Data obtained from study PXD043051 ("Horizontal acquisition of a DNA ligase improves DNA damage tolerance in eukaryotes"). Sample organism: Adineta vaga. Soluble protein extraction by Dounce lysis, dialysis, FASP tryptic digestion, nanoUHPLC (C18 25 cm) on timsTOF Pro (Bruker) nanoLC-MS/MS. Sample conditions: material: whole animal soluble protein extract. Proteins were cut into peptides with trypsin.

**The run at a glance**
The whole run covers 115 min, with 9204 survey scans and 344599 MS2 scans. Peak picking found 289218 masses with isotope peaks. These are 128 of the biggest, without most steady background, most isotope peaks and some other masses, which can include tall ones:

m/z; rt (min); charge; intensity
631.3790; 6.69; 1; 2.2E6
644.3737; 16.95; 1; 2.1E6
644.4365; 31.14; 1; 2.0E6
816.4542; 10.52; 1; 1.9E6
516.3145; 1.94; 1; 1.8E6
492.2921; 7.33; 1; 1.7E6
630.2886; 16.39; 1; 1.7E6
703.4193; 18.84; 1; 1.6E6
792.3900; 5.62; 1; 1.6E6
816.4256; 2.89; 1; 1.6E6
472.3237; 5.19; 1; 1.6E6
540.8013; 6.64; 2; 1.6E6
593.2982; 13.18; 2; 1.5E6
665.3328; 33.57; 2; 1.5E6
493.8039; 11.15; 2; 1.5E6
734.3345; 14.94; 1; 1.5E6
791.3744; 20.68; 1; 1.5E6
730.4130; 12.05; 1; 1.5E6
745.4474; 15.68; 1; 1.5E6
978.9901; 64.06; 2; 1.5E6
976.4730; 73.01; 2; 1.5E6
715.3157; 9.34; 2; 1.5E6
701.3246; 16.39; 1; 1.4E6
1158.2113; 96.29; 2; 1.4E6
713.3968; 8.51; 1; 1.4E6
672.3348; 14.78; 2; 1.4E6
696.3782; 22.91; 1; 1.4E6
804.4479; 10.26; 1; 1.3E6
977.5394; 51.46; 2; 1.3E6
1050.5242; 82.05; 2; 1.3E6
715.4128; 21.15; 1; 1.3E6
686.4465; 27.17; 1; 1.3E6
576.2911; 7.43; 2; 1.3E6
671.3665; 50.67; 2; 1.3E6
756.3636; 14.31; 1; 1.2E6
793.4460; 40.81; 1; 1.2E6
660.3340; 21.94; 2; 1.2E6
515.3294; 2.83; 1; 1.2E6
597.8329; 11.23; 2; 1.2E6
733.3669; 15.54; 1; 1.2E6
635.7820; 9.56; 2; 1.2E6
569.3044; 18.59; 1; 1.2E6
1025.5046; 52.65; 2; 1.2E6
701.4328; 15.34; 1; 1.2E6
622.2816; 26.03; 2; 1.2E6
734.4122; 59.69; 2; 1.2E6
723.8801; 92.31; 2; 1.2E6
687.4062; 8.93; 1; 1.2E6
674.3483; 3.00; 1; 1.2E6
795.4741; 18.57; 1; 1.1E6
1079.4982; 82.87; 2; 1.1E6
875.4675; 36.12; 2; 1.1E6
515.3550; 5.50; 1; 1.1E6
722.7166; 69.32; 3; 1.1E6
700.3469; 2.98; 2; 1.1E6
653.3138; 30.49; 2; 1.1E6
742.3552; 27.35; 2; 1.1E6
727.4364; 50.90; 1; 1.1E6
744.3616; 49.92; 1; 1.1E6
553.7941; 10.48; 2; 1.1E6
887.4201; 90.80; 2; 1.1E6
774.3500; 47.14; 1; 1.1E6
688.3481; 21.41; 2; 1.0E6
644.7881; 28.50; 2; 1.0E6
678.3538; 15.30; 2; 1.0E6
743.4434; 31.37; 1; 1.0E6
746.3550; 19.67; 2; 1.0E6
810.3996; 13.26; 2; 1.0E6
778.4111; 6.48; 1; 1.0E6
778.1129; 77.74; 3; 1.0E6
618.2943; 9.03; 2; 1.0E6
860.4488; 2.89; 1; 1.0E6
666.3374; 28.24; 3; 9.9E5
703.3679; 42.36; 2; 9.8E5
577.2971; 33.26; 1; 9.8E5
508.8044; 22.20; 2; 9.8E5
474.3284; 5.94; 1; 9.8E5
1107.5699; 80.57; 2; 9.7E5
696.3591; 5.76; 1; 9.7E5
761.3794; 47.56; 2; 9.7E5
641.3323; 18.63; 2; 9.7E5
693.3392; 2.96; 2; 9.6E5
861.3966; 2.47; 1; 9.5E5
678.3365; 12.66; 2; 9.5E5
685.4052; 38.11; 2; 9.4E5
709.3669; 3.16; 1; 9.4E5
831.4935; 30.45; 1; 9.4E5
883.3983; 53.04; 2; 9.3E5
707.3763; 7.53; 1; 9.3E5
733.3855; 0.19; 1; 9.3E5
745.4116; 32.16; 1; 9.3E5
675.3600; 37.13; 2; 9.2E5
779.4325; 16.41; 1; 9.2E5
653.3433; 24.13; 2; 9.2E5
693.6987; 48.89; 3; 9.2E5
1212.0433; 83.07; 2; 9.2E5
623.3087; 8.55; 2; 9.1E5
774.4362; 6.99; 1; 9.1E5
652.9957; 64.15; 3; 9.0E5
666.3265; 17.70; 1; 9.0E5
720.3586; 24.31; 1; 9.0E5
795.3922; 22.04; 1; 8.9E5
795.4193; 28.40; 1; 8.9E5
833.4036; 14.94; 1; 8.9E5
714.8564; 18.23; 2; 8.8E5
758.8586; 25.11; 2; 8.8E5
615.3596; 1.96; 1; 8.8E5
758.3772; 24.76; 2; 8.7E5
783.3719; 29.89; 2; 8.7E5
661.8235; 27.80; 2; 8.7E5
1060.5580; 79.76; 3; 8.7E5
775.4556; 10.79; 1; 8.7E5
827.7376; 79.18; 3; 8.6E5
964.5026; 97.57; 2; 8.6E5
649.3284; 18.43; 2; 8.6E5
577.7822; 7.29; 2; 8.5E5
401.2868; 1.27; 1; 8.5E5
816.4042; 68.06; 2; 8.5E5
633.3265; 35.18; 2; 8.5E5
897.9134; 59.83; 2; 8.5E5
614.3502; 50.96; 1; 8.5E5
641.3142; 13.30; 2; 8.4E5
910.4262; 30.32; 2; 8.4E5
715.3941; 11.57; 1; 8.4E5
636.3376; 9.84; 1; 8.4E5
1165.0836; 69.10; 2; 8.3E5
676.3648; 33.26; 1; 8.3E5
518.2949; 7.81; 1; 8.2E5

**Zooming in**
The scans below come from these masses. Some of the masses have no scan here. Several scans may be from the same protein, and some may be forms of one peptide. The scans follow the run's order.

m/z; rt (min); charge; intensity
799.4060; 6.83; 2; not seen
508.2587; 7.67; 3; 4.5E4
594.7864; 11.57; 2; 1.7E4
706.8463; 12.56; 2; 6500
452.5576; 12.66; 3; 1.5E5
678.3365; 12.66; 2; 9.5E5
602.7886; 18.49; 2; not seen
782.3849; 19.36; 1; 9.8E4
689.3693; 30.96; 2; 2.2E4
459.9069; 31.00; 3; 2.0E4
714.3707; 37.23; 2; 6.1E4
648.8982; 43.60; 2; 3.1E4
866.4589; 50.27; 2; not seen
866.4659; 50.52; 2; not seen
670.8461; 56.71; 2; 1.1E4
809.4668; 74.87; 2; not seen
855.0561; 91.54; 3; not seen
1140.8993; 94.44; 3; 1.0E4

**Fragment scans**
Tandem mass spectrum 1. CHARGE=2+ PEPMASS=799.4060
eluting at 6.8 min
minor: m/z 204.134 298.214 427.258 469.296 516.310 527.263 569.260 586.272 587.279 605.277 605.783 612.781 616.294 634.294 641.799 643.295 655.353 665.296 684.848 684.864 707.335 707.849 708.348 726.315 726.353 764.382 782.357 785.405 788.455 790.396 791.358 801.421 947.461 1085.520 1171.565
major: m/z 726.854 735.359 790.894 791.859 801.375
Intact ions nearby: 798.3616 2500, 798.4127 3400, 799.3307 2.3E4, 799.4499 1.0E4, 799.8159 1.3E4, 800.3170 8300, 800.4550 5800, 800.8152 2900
Putative peptide: ALLESHYEEHK(+57.02)GK, 40%; else ALLESHYEE(+57.02)HKGK, 15%; else ALLESHYEEH(+57.02)KGK, 10%; else AILESHYEEH(+57.02)KGK, 10%; else something else, 25%
Protein: nucleoside-diphosphate kinase (EDS130_LOCUS83, A0A813MC95, Adineta ricciae), if the peptide is right
Fragment ions under the best match:
204.134  y2
298.214  b3
427.258  b4
586.272  y9^2
605.277  b10^2
641.799  y10-H2O^2
655.353  y5
707.335  y11^2
726.353  b12^2
726.854  b12^2 M+1
790.396  parent-H2O^2
790.894  parent-NH3^2
947.461  y7
1171.565  y9

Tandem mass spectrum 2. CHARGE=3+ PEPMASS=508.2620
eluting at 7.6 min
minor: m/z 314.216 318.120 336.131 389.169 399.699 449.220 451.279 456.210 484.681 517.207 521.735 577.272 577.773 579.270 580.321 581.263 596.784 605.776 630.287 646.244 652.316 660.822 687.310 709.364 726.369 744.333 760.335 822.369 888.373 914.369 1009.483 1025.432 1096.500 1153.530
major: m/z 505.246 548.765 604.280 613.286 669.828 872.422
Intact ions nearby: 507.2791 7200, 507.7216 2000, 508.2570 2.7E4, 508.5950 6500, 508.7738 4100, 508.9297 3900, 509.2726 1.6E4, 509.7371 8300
Putative peptide: unassigned

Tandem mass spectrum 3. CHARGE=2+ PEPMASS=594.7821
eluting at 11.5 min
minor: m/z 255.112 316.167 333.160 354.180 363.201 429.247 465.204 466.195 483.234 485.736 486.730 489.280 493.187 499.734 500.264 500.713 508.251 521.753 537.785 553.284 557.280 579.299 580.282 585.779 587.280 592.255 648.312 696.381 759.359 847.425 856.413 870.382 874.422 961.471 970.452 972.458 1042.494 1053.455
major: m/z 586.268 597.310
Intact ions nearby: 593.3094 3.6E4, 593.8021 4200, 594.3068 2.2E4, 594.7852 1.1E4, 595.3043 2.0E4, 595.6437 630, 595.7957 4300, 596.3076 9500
Putative peptide: FANC(+57.02)VPHTSR, 99%
Protein: Isobutyryl-CoA dehydrogenase, mitochondrial (XAT740_LOCUS13875, A0A814HSS9, Adineta ricciae)
Fragment ions:
333.160  b3
363.201  y3
483.234  y4-NH3
485.736  y8^2
493.187  b4
500.264  y4
579.299  y5-H2O
580.282  y5-NH3
585.779  parent-H2O^2
586.268  parent-NH3^2
592.255  b5
597.310  y5
696.381  y6
856.413  y7
970.452  y8

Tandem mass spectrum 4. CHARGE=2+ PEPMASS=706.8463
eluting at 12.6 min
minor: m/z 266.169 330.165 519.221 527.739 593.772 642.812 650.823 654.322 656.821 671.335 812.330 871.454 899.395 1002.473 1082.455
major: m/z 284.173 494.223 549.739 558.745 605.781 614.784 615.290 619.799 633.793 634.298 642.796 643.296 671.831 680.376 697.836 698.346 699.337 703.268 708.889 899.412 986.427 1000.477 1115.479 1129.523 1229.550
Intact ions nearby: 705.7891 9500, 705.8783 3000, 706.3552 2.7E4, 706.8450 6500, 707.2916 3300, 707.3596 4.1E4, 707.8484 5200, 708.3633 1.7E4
Putative peptide: ALLESH(+57.02)YEEHK, 30%; else AILESH(+57.02)YEEHK, 30%; else ALLESHYE(+57.02)EHK, 5%; else something else, 35%
Protein: nucleoside-diphosphate kinase (EDS130_LOCUS83, A0A813MC95, Adineta ricciae), if the peptide is right
Fragment ions under the best match:
284.173  y2
330.165  int(LES)
605.781  y9-H2O^2
614.784  y9^2
615.290  y9^2 M+1
633.793  b10^2
634.298  b10^2 M+1
671.335  y10^2
697.836  parent-H2O^2
899.395  y6
986.427  y7
1000.477  b8
1115.479  y8
1129.523  b9

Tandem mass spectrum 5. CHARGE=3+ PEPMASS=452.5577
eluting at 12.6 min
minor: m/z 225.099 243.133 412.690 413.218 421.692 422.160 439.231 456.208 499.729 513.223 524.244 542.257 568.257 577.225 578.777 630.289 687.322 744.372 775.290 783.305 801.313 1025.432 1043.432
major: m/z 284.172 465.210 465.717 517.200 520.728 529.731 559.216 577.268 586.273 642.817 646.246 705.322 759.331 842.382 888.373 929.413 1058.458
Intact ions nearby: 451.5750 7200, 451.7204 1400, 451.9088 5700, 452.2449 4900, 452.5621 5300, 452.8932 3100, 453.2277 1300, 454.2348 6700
Putative peptide: ALLESHYEEHK, 65%; else AILESHYEEHK, 30%
Protein: nucleoside-diphosphate kinase (EDS130_LOCUS83, A0A813MC95, Adineta ricciae)
Fragment ions under the best match:
225.099  int(SH)
243.133  int(LE)
284.172  y2
412.690  y6-H2O^2
413.218  y3
421.692  y6^2
422.160  int(YEE)
456.208  y7-H2O^2
465.210  y7^2
520.728  y8-H2O^2
524.244  y4-H2O
529.731  y8^2
542.257  y4
559.216  int(HYEE)
577.268  y9-H2O^2
586.273  y9^2
642.817  y10^2
705.322  y5
842.382  y6
929.413  y7
1058.458  y8

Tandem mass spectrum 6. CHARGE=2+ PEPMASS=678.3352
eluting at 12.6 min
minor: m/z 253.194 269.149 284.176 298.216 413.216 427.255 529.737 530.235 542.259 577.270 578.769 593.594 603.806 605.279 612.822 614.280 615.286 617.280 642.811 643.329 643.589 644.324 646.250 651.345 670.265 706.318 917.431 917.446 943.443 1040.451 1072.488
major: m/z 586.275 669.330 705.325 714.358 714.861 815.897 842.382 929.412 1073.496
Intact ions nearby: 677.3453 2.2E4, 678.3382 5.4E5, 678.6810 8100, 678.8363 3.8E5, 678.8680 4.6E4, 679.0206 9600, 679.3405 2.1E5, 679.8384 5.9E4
Putative peptide: ALLESHYEEHK, 65%; else AILESHYEEHK, 30%
Protein: nucleoside-diphosphate kinase (EDS130_LOCUS83, A0A813MC95, Adineta ricciae)
Fragment ions under the best match:
284.176  y2
298.216  b3
413.216  y3
427.255  b4
529.737  y8^2
542.259  y4
577.270  y9-H2O^2
586.275  y9^2
605.279  b10^2
642.811  y10^2
651.345  b6
669.330  parent-H2O^2
705.325  y5
842.382  y6
929.412  y7
943.443  b8
1040.451  y8-H2O
1072.488  b9

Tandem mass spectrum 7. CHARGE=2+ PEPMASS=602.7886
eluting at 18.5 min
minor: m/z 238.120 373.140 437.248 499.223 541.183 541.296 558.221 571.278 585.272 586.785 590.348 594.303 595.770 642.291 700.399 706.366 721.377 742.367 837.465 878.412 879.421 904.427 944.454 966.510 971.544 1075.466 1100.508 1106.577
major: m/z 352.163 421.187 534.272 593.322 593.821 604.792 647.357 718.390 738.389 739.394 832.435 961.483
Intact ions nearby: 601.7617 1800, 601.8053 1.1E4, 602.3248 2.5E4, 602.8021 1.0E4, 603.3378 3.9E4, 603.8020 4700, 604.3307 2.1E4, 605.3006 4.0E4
Putative peptide: unidentified

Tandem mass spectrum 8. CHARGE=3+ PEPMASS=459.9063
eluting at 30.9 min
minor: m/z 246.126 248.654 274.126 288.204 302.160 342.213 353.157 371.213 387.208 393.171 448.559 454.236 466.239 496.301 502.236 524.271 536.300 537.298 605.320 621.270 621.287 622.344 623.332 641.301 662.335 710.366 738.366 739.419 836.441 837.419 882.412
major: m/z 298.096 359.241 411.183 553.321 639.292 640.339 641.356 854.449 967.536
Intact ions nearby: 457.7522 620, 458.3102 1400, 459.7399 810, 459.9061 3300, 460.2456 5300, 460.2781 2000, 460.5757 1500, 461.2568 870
Putative peptide: HC(+57.02)ILDVSGHAIR, 99%
Protein: Isobutyryl-CoA dehydrogenase, mitochondrial (XAT740_LOCUS13875, A0A814HSS9, Adineta ricciae)
Fragment ions:
248.654  y4^2
288.204  y2
298.096  b2
342.213  y3-NH3
353.157  int(SGHA)
359.241  y3
387.208  int(C(+57.02)IL)
393.171  b3-H2O
411.183  b3
454.236  parent-NH3^3
496.301  y4
502.236  int(C(+57.02)ILD)
524.271  b4
536.300  y5-NH3
553.321  y5
621.287  b5-H2O
622.344  y6-H2O
623.332  y6-NH3
639.292  b5
710.366  a6
738.366  b6
739.419  y7
836.441  y8-H2O
837.419  y8-NH3
854.449  y8
882.412  b8
967.536  y9

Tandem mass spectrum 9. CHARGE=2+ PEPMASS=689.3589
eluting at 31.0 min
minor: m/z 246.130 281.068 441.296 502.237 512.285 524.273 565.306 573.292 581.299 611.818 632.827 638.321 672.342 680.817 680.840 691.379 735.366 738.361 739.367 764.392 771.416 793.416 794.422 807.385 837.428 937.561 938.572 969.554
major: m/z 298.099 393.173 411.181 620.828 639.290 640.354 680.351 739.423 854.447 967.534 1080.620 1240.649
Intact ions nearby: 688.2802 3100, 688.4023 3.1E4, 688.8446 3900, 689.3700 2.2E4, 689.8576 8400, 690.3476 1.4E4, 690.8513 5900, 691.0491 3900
The same neutral mass as scan 8, in a different charge state and at about the same time. Shared peaks include scan 8's b2, b3, b5, b6, y7, y8 and y9.
Putative peptide: HC(+57.02)ILDVSGHAIR, 99%
Protein: Isobutyryl-CoA dehydrogenase, mitochondrial (XAT740_LOCUS13875, A0A814HSS9, Adineta ricciae)
Fragment ions:
298.099  b2
393.173  b3-H2O
411.181  b3
502.237  int(C(+57.02)ILD)
611.818  y11-H2O^2
620.828  y11^2
639.290  b5
640.354  y6
680.351  parent-H2O^2
680.840  parent-NH3^2
738.361  b6
739.423  y7
807.385  b7-H2O
837.428  y8-NH3
854.447  y8
967.534  y9
1080.620  y10
1240.649  y11

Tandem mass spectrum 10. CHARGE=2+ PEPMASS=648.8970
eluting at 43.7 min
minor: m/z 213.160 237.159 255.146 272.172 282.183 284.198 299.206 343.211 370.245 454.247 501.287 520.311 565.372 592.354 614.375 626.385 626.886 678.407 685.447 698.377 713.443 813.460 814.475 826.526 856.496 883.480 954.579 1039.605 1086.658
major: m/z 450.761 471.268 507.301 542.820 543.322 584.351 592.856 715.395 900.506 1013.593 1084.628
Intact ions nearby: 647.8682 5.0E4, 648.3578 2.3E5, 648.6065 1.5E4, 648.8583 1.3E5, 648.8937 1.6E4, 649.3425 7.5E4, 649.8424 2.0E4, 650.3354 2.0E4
Putative peptide: LVALK(+57.02)MIQAPR, 75%; else something else, 25%
Protein: nucleoside-diphosphate kinase (EDS130_LOCUS83, A0A813MC95, Adineta ricciae), if the peptide is right
Fragment ions:
213.160  b2
255.146  y2-NH3
272.172  y2
284.198  b3
299.206  int(LK(+57.02))
343.211  y3
370.245  int(ALK(+57.02))
450.761  y7^2
454.247  y4-NH3
471.268  y4
501.287  int(ALK(+57.02)M)
507.301  y8^2
542.820  y9^2
543.322  y9^2 M+1
565.372  b5-NH3
584.351  y5
592.354  y10^2
592.856  y10^2 M+1
685.447  a6
698.377  y6-NH3
713.443  b6
715.395  y6
826.526  b7
883.480  y7-NH3
900.506  y7
954.579  b8
1013.593  y8
1084.628  y9

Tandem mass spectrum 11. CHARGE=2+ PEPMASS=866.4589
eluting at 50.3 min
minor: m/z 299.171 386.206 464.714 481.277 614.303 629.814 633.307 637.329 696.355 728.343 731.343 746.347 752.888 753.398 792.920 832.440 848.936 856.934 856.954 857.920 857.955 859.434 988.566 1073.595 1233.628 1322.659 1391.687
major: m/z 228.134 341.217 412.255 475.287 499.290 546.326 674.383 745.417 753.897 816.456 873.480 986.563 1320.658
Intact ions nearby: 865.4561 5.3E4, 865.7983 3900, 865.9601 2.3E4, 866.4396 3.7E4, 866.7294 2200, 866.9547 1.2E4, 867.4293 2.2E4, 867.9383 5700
Putative peptide: INIASC(+57.02)SLGAAQASIQK, 99%
Protein: Isobutyryl-CoA dehydrogenase, mitochondrial (XAT740_LOCUS13875, A0A814HSS9, Adineta ricciae)
Fragment ions:
228.134  b2
299.171  int(NIA)
341.217  b3
386.206  int(NIAS)
412.255  b4
475.287  y4
481.277  b5-H2O
499.290  b5
546.326  y5
674.383  y6
696.355  y14^2
728.343  b7-H2O
745.417  y7
746.347  b7
752.888  y15^2
816.456  y8
859.434  b8
873.480  y9
986.563  y10
1073.595  y11
1233.628  y12
1320.658  y13
1391.687  y14

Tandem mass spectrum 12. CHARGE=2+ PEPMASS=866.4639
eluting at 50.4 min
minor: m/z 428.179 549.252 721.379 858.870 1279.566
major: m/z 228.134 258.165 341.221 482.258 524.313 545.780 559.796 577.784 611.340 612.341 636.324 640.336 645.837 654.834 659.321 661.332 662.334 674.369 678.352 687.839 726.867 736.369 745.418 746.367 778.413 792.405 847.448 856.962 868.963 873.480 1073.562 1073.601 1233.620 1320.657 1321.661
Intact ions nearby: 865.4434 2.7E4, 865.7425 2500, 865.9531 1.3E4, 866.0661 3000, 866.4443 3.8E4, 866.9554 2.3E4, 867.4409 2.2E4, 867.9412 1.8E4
The same precursor as scan 11 and at about the same time. The peaks in common include scan 11's b2, b3, y7, y9, y11, y12 and y13.
Putative peptide: INIASC(+57.02)SLGAAQASIQK, 90%
Protein: Isobutyryl-CoA dehydrogenase, mitochondrial (XAT740_LOCUS13875, A0A814HSS9, Adineta ricciae)
Fragment ions:
228.134  b2
341.221  b3
482.258  b5-NH3
659.321  b6
687.839  y14-NH3^2
745.418  y7
873.480  y9
1073.601  y11
1233.620  y12
1320.657  y13
1321.661  y13 M+1

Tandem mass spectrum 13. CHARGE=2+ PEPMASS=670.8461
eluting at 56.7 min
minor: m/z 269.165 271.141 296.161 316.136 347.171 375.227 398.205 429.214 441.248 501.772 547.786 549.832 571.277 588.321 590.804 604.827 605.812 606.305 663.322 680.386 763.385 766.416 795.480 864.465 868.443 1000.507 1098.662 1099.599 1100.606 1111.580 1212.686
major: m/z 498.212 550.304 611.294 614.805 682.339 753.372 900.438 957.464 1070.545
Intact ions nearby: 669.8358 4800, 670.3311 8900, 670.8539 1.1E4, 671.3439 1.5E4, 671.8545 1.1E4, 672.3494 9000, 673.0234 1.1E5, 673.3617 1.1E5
Putative peptide: AAQLGFAAIYC(+57.02)R, 99%
Protein: Isobutyryl-CoA dehydrogenase, mitochondrial (XAT740_LOCUS13875, A0A814HSS9, Adineta ricciae)
Fragment ions:
271.141  b3
347.171  int(GFAA)
441.248  b5
498.212  y3
571.277  b6-NH3
588.321  b6
611.294  y4
682.339  y5
753.372  y6
900.438  y7
957.464  y8
1070.545  y9

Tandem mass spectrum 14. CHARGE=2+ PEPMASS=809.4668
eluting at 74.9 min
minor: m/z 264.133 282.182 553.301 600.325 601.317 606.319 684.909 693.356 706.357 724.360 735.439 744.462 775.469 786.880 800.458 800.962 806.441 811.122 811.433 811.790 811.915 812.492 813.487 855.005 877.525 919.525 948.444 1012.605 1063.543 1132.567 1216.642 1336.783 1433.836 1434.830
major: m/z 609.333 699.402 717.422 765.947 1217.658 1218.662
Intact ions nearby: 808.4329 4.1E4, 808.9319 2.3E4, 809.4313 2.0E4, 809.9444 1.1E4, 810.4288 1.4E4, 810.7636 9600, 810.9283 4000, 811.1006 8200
Putative peptide: SPPPINSILPNVIEK, 99%
Protein: Carboxypeptidase (EDS130_LOCUS32731, A0A815GJN7, Adineta ricciae)
Fragment ions:
264.133  b3-H2O
553.301  int(PNVIE)
606.319  b6
693.356  b7
699.402  y6
717.422  y13^2
765.947  y14^2
800.458  parent-H2O^2
800.962  parent-H2O^2 M+1
806.441  b8
812.492  y7
919.525  b9
1012.605  y9
1336.783  y12
1433.836  y13
1434.830  y13 M+1

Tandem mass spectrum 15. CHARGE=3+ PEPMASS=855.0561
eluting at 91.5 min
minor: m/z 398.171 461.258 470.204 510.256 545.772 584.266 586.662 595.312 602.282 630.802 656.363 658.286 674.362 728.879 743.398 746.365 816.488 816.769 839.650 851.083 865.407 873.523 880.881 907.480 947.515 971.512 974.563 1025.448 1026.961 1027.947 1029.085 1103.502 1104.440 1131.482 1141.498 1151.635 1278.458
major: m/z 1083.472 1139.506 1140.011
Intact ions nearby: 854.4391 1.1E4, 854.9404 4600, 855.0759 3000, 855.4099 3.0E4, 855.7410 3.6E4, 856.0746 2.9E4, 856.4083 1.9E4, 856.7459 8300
Putative peptide: VWIDFDQMHGNVMDAMAQAIDR, 60%; else something else, 40%
Protein: TIR domain-containing protein (XAT740_LOCUS41627, A0A815VTV7, Adineta ricciae), if the peptide is right
Fragment ions:
602.282  y11-NH3^2
1025.448  y18^2
1103.502  y10-H2O
1139.506  y20^2
1140.011  y20^2 M+1

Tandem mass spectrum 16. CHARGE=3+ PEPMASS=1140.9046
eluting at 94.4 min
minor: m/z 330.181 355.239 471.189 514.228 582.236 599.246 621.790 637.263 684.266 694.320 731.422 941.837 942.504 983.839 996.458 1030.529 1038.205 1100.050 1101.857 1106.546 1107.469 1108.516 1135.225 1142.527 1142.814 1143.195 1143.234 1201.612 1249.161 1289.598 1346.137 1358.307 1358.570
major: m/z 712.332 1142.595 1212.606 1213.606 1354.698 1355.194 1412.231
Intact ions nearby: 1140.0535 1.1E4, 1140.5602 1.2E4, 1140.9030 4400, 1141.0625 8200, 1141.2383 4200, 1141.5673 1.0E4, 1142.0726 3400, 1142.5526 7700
Putative peptide: GSYYQLPNPADQVLASDADLVIGHGFQFEIR, 60%; else something else, 40%
Protein: Uncharacterized protein (BJG266_LOCUS15828, A0A814PX03, Adineta steineri), if the peptide is right
Fragment ions:
471.189  b4
599.246  b5
694.320  b6-H2O
712.332  b6
1135.225  parent-NH3^3
1355.194  y25^2

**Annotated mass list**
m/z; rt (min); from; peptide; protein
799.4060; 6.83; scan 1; ALLESHYEEHK(+57.02)GK (only a guess); nucleoside-diphosphate kinase (A0A813MC95), if the peptide is right
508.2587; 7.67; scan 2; unknown; -
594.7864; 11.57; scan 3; FANC(+57.02)VPHTSR; Isobutyryl-CoA dehydrogenase, mitochondrial (A0A814HSS9)
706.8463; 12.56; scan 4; ALLESH(+57.02)YEEHK (only a guess); nucleoside-diphosphate kinase (A0A813MC95), if the peptide is right
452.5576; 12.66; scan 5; ALLESHYEEHK (I or L uncertain); nucleoside-diphosphate kinase (A0A813MC95)
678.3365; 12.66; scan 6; ALLESHYEEHK (I or L uncertain); nucleoside-diphosphate kinase (A0A813MC95)
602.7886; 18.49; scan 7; unknown; -
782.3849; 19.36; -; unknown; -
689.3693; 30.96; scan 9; HC(+57.02)ILDVSGHAIR; Isobutyryl-CoA dehydrogenase, mitochondrial (A0A814HSS9)
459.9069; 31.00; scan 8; HC(+57.02)ILDVSGHAIR; Isobutyryl-CoA dehydrogenase, mitochondrial (A0A814HSS9)
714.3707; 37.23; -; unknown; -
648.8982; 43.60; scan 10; LVALK(+57.02)MIQAPR (uncertain); nucleoside-diphosphate kinase (A0A813MC95), if the peptide is right
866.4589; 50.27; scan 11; INIASC(+57.02)SLGAAQASIQK; Isobutyryl-CoA dehydrogenase, mitochondrial (A0A814HSS9)
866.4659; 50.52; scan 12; INIASC(+57.02)SLGAAQASIQK; Isobutyryl-CoA dehydrogenase, mitochondrial (A0A814HSS9)
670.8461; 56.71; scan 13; AAQLGFAAIYC(+57.02)R; Isobutyryl-CoA dehydrogenase, mitochondrial (A0A814HSS9)
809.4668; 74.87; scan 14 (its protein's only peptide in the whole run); SPPPINSILPNVIEK; Carboxypeptidase (A0A815GJN7) (rests on one peptide)
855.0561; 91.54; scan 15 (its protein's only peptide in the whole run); VWIDFDQMHGNVMDAMAQAIDR (uncertain); TIR domain-containing protein (A0A815VTV7), if the peptide is right (rests on one peptide)
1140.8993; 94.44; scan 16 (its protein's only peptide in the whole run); GSYYQLPNPADQVLASDADLVIGHGFQFEIR (uncertain); Uncharacterized protein (A0A814PX03), if the peptide is right (rests on one peptide)

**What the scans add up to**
- Scans 3, 8, 9, 11, 12 and 13: 4 peptides of Isobutyryl-CoA dehydrogenase, mitochondrial (XAT740_LOCUS13875, A0A814HSS9, Adineta ricciae). These scans cover residues 675-684, 741-752, 901-912 and 1098-1114 of its 1229 residues.